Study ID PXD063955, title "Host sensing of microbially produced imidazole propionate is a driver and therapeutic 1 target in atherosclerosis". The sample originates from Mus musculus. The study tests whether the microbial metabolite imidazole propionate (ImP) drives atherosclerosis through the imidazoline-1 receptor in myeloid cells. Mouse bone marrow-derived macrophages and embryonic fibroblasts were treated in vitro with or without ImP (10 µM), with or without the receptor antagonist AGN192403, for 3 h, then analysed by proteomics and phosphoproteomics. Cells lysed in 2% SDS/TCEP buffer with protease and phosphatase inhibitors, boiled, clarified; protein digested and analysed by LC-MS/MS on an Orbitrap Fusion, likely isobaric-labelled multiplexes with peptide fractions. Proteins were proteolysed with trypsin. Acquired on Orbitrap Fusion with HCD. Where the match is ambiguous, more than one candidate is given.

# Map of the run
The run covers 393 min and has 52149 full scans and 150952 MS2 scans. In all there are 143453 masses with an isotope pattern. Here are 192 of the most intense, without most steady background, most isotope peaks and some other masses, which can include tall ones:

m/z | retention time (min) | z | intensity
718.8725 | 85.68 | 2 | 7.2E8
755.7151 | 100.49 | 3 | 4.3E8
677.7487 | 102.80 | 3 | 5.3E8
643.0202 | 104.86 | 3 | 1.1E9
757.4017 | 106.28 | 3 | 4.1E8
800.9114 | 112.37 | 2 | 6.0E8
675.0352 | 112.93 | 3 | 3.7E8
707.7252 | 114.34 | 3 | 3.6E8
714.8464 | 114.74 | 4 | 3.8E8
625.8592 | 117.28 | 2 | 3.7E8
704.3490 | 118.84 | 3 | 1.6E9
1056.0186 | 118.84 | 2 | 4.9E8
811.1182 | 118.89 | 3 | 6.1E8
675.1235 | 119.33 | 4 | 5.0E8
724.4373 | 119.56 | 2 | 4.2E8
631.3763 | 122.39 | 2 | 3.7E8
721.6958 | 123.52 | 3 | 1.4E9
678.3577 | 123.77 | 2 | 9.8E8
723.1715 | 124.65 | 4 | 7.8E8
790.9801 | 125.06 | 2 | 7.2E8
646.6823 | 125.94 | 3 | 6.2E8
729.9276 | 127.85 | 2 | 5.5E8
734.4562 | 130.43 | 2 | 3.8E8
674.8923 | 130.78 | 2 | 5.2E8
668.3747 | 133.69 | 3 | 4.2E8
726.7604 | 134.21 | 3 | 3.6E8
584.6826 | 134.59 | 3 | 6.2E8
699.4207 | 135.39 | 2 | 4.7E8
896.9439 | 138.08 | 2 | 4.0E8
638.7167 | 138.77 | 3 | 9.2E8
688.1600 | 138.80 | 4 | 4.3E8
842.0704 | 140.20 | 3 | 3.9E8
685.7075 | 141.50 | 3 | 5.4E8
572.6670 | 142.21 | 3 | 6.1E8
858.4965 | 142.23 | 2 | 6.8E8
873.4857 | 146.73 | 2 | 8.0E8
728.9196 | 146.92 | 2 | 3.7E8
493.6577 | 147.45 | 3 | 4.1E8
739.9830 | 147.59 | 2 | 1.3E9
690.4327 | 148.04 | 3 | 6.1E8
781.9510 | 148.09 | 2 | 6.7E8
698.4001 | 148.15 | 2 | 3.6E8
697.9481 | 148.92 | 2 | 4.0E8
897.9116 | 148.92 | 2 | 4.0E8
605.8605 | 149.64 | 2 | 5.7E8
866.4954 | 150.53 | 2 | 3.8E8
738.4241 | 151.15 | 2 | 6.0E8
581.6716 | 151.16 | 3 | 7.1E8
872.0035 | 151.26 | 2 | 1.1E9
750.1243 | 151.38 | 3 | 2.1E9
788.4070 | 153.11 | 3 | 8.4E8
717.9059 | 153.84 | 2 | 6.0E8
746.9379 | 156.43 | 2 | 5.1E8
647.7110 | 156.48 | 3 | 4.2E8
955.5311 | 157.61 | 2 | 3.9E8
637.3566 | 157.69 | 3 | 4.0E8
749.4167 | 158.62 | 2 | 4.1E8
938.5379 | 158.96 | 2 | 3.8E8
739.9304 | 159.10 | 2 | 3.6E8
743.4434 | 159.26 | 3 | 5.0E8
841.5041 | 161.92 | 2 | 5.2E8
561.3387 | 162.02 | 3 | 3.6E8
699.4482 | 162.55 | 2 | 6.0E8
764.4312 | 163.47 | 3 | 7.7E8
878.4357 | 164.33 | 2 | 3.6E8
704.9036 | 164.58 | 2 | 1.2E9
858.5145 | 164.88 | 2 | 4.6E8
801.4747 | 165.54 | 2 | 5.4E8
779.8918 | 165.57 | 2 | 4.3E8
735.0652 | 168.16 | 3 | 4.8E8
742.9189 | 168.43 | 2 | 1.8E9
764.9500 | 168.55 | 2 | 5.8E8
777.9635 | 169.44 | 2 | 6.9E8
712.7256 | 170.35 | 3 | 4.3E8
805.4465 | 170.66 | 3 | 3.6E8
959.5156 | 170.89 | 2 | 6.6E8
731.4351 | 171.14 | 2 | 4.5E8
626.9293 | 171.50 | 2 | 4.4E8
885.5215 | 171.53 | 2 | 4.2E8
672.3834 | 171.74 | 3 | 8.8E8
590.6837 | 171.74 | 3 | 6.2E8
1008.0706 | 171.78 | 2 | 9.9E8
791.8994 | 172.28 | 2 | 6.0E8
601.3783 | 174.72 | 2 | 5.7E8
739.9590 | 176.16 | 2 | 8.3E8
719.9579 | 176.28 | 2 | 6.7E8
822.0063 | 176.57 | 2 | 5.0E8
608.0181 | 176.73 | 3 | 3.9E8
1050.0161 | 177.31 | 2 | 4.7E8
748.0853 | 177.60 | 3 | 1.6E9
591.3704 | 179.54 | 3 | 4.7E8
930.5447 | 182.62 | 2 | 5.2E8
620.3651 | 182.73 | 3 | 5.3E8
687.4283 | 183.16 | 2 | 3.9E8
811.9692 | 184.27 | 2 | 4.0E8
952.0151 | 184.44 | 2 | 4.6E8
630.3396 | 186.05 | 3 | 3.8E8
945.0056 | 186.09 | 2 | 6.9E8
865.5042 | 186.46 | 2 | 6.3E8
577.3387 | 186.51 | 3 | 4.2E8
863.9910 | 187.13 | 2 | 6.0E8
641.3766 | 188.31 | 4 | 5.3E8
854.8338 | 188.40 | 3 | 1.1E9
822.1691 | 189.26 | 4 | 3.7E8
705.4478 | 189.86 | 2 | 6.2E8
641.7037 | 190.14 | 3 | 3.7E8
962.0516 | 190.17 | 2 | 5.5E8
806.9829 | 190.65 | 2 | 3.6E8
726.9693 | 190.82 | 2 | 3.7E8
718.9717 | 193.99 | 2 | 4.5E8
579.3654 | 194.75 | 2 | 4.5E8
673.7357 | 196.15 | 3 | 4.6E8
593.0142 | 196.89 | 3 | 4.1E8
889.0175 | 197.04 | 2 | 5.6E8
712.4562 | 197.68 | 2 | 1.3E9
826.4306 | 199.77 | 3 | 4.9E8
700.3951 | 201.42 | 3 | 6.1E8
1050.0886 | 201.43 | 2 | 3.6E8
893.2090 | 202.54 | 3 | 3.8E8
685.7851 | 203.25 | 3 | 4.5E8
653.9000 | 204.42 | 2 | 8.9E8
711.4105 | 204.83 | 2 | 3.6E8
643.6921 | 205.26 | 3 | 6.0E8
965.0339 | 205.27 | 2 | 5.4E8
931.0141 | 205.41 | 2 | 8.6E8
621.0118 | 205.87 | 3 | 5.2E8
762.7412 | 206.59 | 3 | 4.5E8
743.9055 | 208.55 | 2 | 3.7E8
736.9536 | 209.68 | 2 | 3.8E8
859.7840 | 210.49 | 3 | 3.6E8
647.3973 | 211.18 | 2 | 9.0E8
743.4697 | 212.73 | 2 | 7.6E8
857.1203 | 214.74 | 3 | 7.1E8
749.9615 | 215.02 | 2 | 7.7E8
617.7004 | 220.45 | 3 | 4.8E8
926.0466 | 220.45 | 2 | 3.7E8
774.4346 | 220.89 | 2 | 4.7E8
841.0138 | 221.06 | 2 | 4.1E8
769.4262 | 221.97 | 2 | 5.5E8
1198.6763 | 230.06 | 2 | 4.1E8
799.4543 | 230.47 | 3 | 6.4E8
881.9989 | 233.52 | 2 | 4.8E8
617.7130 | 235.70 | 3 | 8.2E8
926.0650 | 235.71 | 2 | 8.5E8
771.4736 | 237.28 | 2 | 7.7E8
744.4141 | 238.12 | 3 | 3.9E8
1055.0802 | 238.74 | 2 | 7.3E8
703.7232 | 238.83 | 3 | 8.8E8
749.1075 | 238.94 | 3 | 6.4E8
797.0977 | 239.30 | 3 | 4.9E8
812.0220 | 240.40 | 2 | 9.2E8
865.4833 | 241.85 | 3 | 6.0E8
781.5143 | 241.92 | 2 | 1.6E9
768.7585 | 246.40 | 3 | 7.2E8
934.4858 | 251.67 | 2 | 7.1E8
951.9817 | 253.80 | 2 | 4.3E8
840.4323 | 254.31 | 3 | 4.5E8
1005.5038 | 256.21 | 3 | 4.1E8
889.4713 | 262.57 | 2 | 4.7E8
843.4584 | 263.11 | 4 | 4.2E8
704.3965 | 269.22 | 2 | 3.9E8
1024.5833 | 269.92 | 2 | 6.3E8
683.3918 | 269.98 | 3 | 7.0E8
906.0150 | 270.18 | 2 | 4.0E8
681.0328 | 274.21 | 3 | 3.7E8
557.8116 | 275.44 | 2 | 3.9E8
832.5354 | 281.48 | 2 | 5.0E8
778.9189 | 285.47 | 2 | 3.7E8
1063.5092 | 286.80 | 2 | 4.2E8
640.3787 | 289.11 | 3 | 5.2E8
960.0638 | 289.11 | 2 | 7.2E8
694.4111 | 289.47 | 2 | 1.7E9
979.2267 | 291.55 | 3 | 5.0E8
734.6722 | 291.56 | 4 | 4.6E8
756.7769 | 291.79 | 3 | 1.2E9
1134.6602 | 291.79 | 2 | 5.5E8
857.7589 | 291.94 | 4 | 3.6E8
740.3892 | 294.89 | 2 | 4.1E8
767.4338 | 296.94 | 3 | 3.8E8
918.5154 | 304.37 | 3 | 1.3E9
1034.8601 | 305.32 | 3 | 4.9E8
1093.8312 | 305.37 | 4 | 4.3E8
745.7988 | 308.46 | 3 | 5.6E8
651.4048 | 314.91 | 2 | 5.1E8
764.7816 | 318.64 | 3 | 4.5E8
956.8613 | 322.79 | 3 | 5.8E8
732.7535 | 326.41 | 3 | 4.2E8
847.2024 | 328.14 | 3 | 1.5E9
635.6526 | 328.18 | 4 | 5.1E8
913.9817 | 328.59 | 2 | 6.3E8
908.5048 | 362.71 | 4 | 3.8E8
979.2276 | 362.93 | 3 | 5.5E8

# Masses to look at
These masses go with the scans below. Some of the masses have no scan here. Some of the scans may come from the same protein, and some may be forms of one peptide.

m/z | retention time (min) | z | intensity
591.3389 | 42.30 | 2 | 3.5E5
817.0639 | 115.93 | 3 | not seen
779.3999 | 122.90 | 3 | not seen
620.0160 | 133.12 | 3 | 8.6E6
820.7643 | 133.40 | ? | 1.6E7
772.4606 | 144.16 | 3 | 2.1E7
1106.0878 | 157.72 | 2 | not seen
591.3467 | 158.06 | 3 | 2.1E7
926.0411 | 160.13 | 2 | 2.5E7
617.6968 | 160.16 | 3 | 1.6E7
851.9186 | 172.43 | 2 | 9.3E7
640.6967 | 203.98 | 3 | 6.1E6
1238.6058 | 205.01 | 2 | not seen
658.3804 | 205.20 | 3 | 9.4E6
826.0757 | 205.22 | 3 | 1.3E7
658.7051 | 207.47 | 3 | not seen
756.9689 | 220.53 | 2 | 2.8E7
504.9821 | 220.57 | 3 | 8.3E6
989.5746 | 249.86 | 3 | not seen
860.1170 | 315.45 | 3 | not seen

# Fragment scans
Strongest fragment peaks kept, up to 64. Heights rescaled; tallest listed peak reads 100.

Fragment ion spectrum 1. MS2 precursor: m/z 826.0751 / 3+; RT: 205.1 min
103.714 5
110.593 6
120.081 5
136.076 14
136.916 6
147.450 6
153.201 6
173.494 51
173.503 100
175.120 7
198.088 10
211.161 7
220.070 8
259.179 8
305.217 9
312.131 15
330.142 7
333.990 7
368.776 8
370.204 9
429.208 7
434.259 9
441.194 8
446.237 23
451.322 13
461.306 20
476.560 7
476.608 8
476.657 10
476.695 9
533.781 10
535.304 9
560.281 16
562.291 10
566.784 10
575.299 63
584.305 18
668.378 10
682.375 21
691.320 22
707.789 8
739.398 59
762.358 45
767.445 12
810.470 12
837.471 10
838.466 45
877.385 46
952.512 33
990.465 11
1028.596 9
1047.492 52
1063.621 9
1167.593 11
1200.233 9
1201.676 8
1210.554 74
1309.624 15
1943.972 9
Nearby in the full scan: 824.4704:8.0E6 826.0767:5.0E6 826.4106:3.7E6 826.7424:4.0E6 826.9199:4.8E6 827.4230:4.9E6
Proposed peptide: (+304.21)-ETFGVNNTVYGIDAMNPSSR
Reliability: 99%
From: Eukaryotic translation initiation factor 3 subunit J-A (Eif3j1, Q3UGC7) (or a close relative)
Labelled peaks:
ion	m/z
immonium F	120.081
immonium Y	136.076
y1	175.120
cleaved tag	305.217
int NNT-H2O	312.131
int NNT	330.142
y4-NH3	429.208
b1	434.259
y4	446.237
b2	535.304
y5	560.281
b3	682.375
y6	691.320
b4	739.398
y7	762.358
a5	810.470
b5	838.466
y8	877.385
b6	952.512
y9	990.465
y10	1047.492
b8	1167.593
y11	1210.554
y12	1309.624

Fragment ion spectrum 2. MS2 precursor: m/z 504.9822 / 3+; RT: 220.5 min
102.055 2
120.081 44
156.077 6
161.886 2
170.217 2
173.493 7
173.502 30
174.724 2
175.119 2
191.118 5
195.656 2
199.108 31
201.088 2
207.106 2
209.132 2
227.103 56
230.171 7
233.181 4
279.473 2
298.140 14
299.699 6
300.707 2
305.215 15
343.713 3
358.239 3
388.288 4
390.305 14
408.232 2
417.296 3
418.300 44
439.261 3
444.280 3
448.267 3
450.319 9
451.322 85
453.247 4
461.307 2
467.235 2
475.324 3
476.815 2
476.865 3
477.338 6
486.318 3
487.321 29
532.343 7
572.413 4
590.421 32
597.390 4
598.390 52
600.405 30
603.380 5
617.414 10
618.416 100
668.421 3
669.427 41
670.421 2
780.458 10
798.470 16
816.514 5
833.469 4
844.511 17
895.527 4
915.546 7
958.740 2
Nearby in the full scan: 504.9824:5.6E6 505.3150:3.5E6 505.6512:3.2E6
Proposed peptide: (+304.21)-ISLPEAFK(+304.21)
Reliability: 99%
From: Pre-rRNA-processing protein TSR1 homolog (Tsr1, Q5SWD9)
Labelled peaks:
ion	m/z
immonium E	102.055
immonium F	120.081
int PE-CO	199.108
int EA	201.088
int PE	227.103
int PEA	298.140
y2++	299.699
cleaved tag	305.215
a1	390.305
b1	418.300
y5-H2O++	439.261
y5++	448.267
y1	451.322
a2	477.338
b2-H2O	487.321
a3	590.421
y2	598.390
b3-H2O	600.405
b3	618.416
y3	669.427
y4-H2O	780.458
y4	798.470
a5	816.514
b5	844.511
y5	895.527
b6	915.546

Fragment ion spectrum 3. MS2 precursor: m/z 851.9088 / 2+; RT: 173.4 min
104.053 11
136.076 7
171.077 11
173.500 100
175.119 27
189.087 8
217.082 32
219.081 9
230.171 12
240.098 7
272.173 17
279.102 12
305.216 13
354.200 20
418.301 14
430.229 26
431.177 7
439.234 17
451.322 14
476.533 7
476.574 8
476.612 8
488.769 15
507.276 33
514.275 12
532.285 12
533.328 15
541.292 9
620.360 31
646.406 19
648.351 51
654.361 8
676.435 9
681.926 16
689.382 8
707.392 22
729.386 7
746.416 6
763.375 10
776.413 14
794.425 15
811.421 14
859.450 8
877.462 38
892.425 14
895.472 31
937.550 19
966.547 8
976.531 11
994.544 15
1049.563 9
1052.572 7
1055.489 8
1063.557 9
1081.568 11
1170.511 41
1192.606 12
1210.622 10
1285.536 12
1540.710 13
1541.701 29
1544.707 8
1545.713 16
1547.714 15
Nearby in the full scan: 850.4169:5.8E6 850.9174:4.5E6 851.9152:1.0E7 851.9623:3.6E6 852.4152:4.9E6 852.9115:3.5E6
Proposed peptide: (+304.21)-SDISSTVSEVDME
Reliability: 99%
From: Pre-rRNA-processing protein TSR1 homolog (Tsr1, Q5SWD9)
Labelled peaks:
ion	m/z
immonium M	104.053
y2	279.102
cleaved tag	305.216
int SEVD	431.177
b2	507.276
b3	620.360
b4-H2O	689.382
b4	707.392
b5-H2O	776.413
b5	794.425
b6-H2O	877.462
b6	895.472
a7	966.547
b7-H2O	976.531
b7	994.544
b8-H2O	1063.557
b8	1081.568
b9-H2O	1192.606
b9	1210.622

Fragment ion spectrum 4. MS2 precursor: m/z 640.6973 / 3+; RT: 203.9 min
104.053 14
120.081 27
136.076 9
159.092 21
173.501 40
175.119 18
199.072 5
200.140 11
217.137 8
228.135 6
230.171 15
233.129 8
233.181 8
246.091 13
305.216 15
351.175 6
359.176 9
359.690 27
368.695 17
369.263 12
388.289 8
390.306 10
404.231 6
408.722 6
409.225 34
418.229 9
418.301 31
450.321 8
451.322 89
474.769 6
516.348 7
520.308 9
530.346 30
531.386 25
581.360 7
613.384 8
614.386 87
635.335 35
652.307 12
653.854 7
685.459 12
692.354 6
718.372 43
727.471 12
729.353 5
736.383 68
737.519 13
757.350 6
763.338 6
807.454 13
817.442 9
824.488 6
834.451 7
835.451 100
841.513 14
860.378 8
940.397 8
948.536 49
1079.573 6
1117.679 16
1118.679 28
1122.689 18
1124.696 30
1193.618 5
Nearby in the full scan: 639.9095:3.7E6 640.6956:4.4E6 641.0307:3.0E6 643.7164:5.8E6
Proposed peptide: (+304.21)-SQDTVLMNLYK(+304.21)
Reliability: 99%
From: Pre-rRNA-processing protein TSR1 homolog (Tsr1, Q5SWD9)
Labelled peaks:
ion	m/z
immonium M	104.053
immonium Y	136.076
int NL-CO	200.140
int NL	228.135
int MN	246.091
cleaved tag	305.216
int LMN	359.176
y1	451.322
b2	520.308
y2	614.386
b3	635.335
b4-H2O	718.372
y3	727.471
b4	736.383
a5	807.454
b5-H2O	817.442
y4-NH3	824.488
b5	835.451
y4	841.513
b6	948.536
b7	1079.573
b8	1193.618

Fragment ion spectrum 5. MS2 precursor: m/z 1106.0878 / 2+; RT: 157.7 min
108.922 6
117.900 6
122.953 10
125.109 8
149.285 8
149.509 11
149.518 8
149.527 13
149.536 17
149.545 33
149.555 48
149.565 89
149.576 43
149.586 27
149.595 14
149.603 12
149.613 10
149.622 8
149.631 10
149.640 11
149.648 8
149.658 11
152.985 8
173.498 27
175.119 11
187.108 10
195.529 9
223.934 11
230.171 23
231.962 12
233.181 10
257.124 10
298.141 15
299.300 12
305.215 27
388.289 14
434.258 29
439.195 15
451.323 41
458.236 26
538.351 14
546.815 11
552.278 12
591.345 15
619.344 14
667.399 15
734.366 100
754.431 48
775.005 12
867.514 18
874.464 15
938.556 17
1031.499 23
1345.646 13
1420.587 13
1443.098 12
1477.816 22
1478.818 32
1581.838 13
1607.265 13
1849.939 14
Proposed peptide: (+304.21)-EGQDPAELEALSTDK(+304.21)
Reliability: 99%
From: Cytoplasmic 60S subunit biogenesis factor ZNF622 (Znf622, Q91VY9)
Labelled peaks:
ion	m/z
int PAE	298.141
cleaved tag	305.215
b1	434.258
y1	451.323
a3	591.345
b3	619.344
y3	667.399
b4	734.366
y4	754.431
y5	867.514
y6	938.556
b7	1031.499
y11	1477.816
y11 iso1	1478.818

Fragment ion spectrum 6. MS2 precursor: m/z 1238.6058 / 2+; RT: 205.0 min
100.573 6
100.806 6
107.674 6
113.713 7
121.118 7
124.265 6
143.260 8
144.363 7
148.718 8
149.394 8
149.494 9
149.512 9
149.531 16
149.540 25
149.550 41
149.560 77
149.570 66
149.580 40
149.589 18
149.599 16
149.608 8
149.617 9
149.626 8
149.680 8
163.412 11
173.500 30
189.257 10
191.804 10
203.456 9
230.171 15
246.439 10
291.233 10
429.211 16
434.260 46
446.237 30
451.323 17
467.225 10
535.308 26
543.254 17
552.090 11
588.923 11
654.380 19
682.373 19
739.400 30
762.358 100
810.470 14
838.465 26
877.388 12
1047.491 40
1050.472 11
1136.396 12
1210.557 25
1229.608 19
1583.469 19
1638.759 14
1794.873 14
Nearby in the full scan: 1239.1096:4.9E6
Same neutral mass as scan 1, in a different charge state and at about the same time. Shared peaks include that scan's b3, b4, b5, y4, y7, y8, y10 and y11.
Proposed peptide: (+304.21)-ETFGVNNTVYGIDAMNPSSR
Reliability: 99%
From: Eukaryotic translation initiation factor 3 subunit J-A (Eif3j1, Q3UGC7) (or a close relative)
Labelled peaks:
ion	m/z
y4-NH3	429.211
b1	434.260
y4	446.237
b2	535.308
y5-NH3	543.254
a3	654.380
b3	682.373
b4	739.400
y7	762.358
a5	810.470
b5	838.465
y8	877.388
y10	1047.491
y11	1210.557
parent-H2O++	1229.608
y15	1638.759

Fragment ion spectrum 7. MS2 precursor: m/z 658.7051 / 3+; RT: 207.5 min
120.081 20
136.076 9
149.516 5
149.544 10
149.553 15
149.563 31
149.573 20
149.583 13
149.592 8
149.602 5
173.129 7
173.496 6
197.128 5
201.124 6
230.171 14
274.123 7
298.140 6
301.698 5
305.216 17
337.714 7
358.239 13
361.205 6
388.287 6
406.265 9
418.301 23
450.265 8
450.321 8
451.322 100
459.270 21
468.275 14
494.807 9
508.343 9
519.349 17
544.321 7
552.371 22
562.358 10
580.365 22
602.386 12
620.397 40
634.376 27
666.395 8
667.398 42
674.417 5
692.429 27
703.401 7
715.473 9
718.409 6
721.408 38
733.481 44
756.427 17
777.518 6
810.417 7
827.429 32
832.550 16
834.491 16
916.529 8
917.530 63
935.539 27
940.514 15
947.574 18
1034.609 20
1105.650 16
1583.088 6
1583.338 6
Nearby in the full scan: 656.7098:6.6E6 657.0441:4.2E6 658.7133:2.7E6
Proposed peptide: (+304.21)-ITN(+0.98)SLTVLC(+57.02)SEK(+304.21)
Reliability: 99%
From: Eukaryotic translation initiation factor 3 subunit J-A (Eif3j1, Q3UGC7) (or a close relative)
Labelled peaks:
ion	m/z
int SL-CO	173.129
int SL	201.124
int LC(+57.02)	274.123
cleaved tag	305.216
b1	418.301
y1	451.322
b2	519.349
y2-H2O	562.358
y2	580.365
b3	634.376
y3	667.398
b4-H2O	703.401
b4	721.408
y4	827.429
b5	834.491
b6-H2O	917.530
b6	935.539
y5	940.514
b7	1034.609

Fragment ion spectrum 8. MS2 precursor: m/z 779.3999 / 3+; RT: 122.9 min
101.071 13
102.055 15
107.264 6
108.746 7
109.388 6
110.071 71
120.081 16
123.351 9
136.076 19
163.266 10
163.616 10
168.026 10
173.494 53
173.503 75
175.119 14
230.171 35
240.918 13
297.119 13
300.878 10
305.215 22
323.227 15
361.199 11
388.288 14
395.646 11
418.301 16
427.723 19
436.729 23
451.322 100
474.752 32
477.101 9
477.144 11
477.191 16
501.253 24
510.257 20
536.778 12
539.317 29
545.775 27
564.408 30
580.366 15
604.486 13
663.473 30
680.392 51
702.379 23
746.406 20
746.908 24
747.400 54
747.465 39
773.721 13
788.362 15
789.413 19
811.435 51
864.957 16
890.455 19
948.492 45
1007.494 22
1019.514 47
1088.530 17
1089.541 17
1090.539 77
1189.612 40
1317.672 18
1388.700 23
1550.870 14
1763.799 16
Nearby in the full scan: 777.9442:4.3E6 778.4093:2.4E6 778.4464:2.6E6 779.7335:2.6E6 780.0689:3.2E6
Proposed peptide: (+304.21)-SFYSTEAVQAHMNDK(+304.21)
Reliability: 99%
From: Cytoplasmic 60S subunit biogenesis factor ZNF622 (Znf622, Q91VY9)
Labelled peaks:
ion	m/z
immonium Q	101.071
immonium E	102.055
immonium H	110.071
immonium F	120.081
immonium Y	136.076
cleaved tag	305.215
y1	451.322
y5++	474.752
b2	539.317
y3	680.392
b3	702.379
parent-NH3+++	773.721
b4	789.413
y4	811.435
b5	890.455
y5	948.492
b6	1019.514
b7	1090.539
b8	1189.612
b9	1317.672
b10	1388.700

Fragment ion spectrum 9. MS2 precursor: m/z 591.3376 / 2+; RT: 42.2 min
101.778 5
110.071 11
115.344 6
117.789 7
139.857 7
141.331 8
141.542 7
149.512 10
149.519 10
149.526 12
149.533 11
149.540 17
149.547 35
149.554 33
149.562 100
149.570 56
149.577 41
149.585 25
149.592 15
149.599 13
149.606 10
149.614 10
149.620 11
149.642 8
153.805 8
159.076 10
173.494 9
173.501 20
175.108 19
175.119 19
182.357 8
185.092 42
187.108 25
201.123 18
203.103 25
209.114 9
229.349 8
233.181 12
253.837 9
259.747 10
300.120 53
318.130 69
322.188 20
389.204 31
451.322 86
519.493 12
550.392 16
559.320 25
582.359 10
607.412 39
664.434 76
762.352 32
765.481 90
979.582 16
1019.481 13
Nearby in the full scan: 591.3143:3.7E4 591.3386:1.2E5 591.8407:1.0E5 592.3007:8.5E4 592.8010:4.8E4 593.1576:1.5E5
Proposed peptide: unknown

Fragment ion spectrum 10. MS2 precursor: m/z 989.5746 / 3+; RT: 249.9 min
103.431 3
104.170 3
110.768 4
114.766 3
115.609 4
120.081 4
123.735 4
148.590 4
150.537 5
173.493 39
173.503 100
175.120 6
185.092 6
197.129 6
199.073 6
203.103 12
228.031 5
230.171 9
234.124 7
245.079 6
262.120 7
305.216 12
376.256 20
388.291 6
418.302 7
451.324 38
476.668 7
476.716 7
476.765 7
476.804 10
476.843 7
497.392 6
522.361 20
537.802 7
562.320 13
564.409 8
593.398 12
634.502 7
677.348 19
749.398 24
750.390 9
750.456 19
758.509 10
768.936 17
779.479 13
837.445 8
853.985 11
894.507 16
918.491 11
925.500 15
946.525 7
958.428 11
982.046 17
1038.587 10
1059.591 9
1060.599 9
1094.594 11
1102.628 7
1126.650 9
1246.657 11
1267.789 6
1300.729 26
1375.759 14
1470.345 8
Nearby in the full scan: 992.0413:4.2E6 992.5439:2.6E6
Proposed peptide: (+304.21)-GLGADGVDK(+304.21)DAVNAAIQQAIK(+304.21)
Reliability: 90%
From: Cytoplasmic 60S subunit biogenesis factor ZNF622 (Znf622, Q91VY9)
Labelled peaks:
ion	m/z
cleaved tag	305.216
y1	451.324
y2	564.409
b10++	768.936
b12++	853.985
b14++	946.525
b15++	982.046
b16++	1038.587
b17++	1102.628

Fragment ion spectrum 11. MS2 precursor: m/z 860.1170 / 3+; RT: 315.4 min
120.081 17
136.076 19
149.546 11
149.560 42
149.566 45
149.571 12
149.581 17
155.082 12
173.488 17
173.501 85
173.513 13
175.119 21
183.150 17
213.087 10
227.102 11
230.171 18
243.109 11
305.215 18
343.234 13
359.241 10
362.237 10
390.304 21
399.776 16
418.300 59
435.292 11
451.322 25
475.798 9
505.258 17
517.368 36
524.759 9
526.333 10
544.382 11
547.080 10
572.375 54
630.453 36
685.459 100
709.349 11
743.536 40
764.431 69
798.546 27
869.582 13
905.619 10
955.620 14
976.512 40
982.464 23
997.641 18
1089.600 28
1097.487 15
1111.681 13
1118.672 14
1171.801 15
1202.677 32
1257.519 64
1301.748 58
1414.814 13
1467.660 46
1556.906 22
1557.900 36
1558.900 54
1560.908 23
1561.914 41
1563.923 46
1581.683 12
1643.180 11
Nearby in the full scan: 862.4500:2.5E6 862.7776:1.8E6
Proposed peptide: (+304.21)-GPILLAQNPIC(+57.02)DC(+57.02)LGFGIC(+57.02)R
Reliability: 99%
From: Polynucleotide 5'-hydroxyl-kinase NOL9 (Nol9, Q3TZX8)
Labelled peaks:
ion	m/z
immonium F	120.081
y1	175.119
cleaved tag	305.215
b1	362.237
y4	505.258
a3	544.382
b3	572.375
b4	685.459
y6	709.349
b5	798.546
b6	869.582
y8	982.464
b7	997.641
y9	1097.487
b8	1111.681
y10	1257.519
y12	1467.660

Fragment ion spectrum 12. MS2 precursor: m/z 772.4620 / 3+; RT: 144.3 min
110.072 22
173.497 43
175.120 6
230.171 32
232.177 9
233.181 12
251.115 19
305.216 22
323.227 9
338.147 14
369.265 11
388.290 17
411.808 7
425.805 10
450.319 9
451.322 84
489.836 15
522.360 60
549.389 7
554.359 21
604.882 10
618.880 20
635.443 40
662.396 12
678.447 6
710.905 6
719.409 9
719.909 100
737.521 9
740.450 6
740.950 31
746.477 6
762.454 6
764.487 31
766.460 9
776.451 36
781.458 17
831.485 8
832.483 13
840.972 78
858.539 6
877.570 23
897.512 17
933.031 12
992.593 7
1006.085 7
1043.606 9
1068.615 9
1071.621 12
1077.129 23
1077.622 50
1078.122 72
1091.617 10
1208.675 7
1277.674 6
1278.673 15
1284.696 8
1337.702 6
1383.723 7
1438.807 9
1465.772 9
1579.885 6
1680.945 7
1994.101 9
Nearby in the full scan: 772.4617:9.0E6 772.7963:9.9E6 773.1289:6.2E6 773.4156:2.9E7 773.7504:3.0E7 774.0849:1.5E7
Proposed peptide: (+304.21)-K(+304.21)LQEESDLELAK(+304.21)
Reliability: 99%
From: Eukaryotic translation initiation factor 3 subunit J-A (Eif3j1, Q3UGC7) (or a close relative)
Labelled peaks:
ion	m/z
cleaved tag	305.216
b1++	369.265
b2++	425.805
y1	451.322
b3++	489.836
y2	522.360
b4++	554.359
b5++	618.880
y3	635.443
b6++	662.396
b7-H2O++	710.905
b7++	719.909
b1	737.521
y4-H2O	746.477
y4	764.487
parent-H2O+++	766.460
b8++	776.451
b9++	840.972
y5	877.570
b10++	897.512
b11++	933.031
y6	992.593
y8	1208.675
b7	1438.807
y10	1465.772
b9	1680.945

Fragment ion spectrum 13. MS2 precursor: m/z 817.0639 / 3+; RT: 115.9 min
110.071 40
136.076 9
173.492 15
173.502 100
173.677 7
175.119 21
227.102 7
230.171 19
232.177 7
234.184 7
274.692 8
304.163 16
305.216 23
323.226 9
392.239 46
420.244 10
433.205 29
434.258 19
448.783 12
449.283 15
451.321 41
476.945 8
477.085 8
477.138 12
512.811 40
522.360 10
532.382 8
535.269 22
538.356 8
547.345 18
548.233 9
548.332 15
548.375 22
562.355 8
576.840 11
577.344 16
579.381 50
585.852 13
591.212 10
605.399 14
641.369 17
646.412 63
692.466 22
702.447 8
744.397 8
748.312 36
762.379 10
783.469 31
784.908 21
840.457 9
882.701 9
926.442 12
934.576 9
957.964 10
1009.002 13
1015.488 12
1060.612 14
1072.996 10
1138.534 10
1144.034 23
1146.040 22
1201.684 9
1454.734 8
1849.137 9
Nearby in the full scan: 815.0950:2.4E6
Proposed peptide: (+304.21)-DDLYDEK(+304.21)VDAEDEER
Reliability: 90%
From: Pre-rRNA-processing protein TSR1 homolog (Tsr1, Q5SWD9)
Labelled peaks:
ion	m/z
immonium Y	136.076
y1	175.119
y2	304.163
cleaved tag	305.216
b1	420.244
y3	433.205
b2	535.269
y4	548.233
b7++	744.397
y6	748.312
y10++	762.379
b5	926.442
y13++	957.964
b12++	1009.002
y14++	1015.488

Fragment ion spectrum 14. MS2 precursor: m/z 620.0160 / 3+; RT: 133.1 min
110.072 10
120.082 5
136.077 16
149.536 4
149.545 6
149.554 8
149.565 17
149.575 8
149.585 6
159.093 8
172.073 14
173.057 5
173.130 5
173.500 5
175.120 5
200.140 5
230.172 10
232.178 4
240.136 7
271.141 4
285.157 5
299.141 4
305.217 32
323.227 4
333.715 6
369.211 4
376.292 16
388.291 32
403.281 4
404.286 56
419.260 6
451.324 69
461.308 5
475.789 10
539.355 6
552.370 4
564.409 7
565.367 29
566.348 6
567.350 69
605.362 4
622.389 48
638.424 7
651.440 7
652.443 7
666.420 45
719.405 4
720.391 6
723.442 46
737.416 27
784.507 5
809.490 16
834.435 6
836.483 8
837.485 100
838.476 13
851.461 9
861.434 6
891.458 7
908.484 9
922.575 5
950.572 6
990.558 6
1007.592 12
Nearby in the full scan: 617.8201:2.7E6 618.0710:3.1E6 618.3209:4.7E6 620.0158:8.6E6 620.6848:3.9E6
Proposed peptide: (+304.21)-VYVGNLGNN(+0.98)GNK(+304.21)
Reliability: 99%
From: Serine/arginine-rich splicing factor 3 (Srsf3, P84104)
Labelled peaks:
ion	m/z
immonium Y	136.077
int GN	172.073
int N(+0.98)G	173.057
int VGN	271.141
int GNL	285.157
cleaved tag	305.217
y4++	369.211
a1	376.292
b1	404.286
y1	451.324
a2	539.355
y2	565.367
b2	567.350
y3-NH3	605.362
y3	622.389
a3	638.424
b3	666.420
y4-H2O	719.405
y4-NH3	720.391
b4	723.442
y4	737.416
a5	809.490
y5-NH3	834.435
b5	837.485
y5	851.461
y6-NH3	891.458
y6	908.484
a6	922.575
b6	950.572
b7-NH3	990.558
b7	1007.592

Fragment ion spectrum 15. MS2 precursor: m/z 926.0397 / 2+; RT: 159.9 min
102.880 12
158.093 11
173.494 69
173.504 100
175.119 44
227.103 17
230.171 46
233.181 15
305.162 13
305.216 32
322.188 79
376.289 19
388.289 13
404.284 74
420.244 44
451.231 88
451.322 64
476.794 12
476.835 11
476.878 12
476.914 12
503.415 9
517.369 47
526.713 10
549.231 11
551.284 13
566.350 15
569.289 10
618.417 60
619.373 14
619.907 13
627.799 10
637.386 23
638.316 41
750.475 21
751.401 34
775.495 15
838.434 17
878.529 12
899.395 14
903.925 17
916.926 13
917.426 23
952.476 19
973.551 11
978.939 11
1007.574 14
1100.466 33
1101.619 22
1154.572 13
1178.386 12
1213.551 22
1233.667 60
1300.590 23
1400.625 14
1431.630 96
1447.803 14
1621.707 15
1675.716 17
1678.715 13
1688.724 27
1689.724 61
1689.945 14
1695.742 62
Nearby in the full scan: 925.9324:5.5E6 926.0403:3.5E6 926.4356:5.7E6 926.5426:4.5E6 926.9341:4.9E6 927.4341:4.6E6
Proposed peptide: (+304.21)-VLTPEEQLADK(+304.21)
Reliability: 99%
From: Eukaryotic translation initiation factor 3 subunit J-A (Eif3j1, Q3UGC7) (or a close relative)
Labelled peaks:
ion	m/z
cleaved tag	305.216
a1	376.289
b1	404.284
y1	451.322
b2	517.369
y2	566.350
b3	618.417
y3-H2O	619.373
y3	637.386
y4	750.475
y5	878.529
b6	973.551
y6	1007.574
b7	1101.619
y8	1233.667
y10	1447.803
Probable second peptide in the scan: (+304.21)-DMSISNTTMDEFR (2+, m/z 925.94): y1 175.119, y2 322.188, y3 451.231, b2 551.284, b3 638.316, b4 751.401, b5 838.434, y7 899.395, b6 952.476, y9 1100.466, b8 1154.572, y10 1213.551, y11 1300.590, y12 1431.630

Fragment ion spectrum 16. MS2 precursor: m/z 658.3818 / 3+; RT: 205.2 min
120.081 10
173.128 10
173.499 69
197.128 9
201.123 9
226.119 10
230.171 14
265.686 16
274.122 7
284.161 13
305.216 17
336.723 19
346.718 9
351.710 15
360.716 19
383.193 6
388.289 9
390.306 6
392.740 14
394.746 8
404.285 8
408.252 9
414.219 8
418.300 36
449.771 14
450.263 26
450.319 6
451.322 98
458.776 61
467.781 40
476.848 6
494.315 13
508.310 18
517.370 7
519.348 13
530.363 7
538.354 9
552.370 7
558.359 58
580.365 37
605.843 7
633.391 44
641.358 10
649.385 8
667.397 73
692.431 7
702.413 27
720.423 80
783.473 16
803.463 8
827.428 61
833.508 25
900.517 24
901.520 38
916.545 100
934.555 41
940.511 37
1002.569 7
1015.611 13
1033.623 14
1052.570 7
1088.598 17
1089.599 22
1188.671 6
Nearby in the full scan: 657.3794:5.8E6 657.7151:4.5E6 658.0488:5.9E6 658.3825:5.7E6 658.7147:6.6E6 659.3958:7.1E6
Compared with scan 7, this peptide measures about 0.97 Da lighter. Recurring here: that scan's b1, b2, y1, y2, y3, y4 and y5. Moved by the same mass: scan 7's b3 to 633.391, b4 to 720.423, b5 to 833.508, b6 to 934.555, b7 to 1033.623.
Proposed peptide: (+304.21)-ITNSLTVLC(+57.02)SEK(+304.21)
Reliability: 99%
From: Eukaryotic translation initiation factor 3 subunit J-A (Eif3j1, Q3UGC7) (or a close relative)
Labelled peaks:
ion	m/z
int SL-CO	173.128
int SL	201.123
int LC(+57.02)	274.122
cleaved tag	305.216
a1	390.306
y4++	414.219
b1	418.300
y1	451.322
b2	519.348
y2	580.365
b3	633.391
y3-H2O	649.385
y3	667.397
a4	692.431
b4-H2O	702.413
b4	720.423
y4	827.428
b5	833.508
b6-H2O	916.545
b6	934.555
y5	940.511
b7-H2O	1015.611
b7	1033.623

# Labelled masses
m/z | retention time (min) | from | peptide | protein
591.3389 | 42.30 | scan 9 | unknown | -
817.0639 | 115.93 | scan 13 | (+304.21)-DDLYDEK(+304.21)VDAEDEER | Tsr1
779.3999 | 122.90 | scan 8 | (+304.21)-SFYSTEAVQAHMNDK(+304.21) | Znf622
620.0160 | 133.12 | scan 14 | (+304.21)-VYVGNLGNN(+0.98)GNK(+304.21) | Srsf3
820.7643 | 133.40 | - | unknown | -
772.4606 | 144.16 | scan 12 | (+304.21)-K(+304.21)LQEESDLELAK(+304.21) | Eif3j1 (or a close relative)
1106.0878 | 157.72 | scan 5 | (+304.21)-EGQDPAELEALSTDK(+304.21) | Znf622
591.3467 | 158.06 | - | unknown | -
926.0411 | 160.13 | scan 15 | (+304.21)-VLTPEEQLADK(+304.21) | Eif3j1 (or a close relative)
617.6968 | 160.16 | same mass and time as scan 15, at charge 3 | (+304.21)-VLTPEEQLADK(+304.21) | Eif3j1 (or a close relative)
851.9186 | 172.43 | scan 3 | (+304.21)-SDISSTVSEVDME | Tsr1
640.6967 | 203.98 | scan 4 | (+304.21)-SQDTVLMNLYK(+304.21) | Tsr1
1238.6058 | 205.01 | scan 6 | (+304.21)-ETFGVNNTVYGIDAMNPSSR | Eif3j1 (or a close relative)
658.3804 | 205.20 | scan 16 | (+304.21)-ITNSLTVLC(+57.02)SEK(+304.21) | Eif3j1 (or a close relative)
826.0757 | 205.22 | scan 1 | (+304.21)-ETFGVNNTVYGIDAMNPSSR | Eif3j1 (or a close relative)
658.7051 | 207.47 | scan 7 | (+304.21)-ITN(+0.98)SLTVLC(+57.02)SEK(+304.21) | Eif3j1 (or a close relative)
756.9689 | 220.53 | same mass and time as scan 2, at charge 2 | (+304.21)-ISLPEAFK(+304.21) | Tsr1
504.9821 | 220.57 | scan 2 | (+304.21)-ISLPEAFK(+304.21) | Tsr1
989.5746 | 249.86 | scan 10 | (+304.21)-GLGADGVDK(+304.21)DAVNAAIQQAIK(+304.21) | Znf622
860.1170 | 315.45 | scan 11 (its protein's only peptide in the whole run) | (+304.21)-GPILLAQNPIC(+57.02)DC(+57.02)LGFGIC(+57.02)R | Nol9 (rests on one peptide)

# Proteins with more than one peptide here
- Scans 1, 6, 7, 12, 15 and 16: 4 peptides of Eukaryotic translation initiation factor 3 subunit J-A (Eif3j1, Q3UGC7). These scans cover residues 110-120, 125-156 and 202-213 of its 261 residues. Each could also come from a close relative.
- Scans 2, 3, 4 and 13: 4 peptides of Pre-rRNA-processing protein TSR1 homolog (Tsr1, Q5SWD9). These scans cover residues 94-101, 455-469, 760-770 and 791-803 of its 803 residues.
- Scans 5, 8 and 10: 3 peptides of Cytoplasmic 60S subunit biogenesis factor ZNF622 (Znf622, Q91VY9). These scans cover residues 119-139, 313-327 and 357-371 of its 476 residues.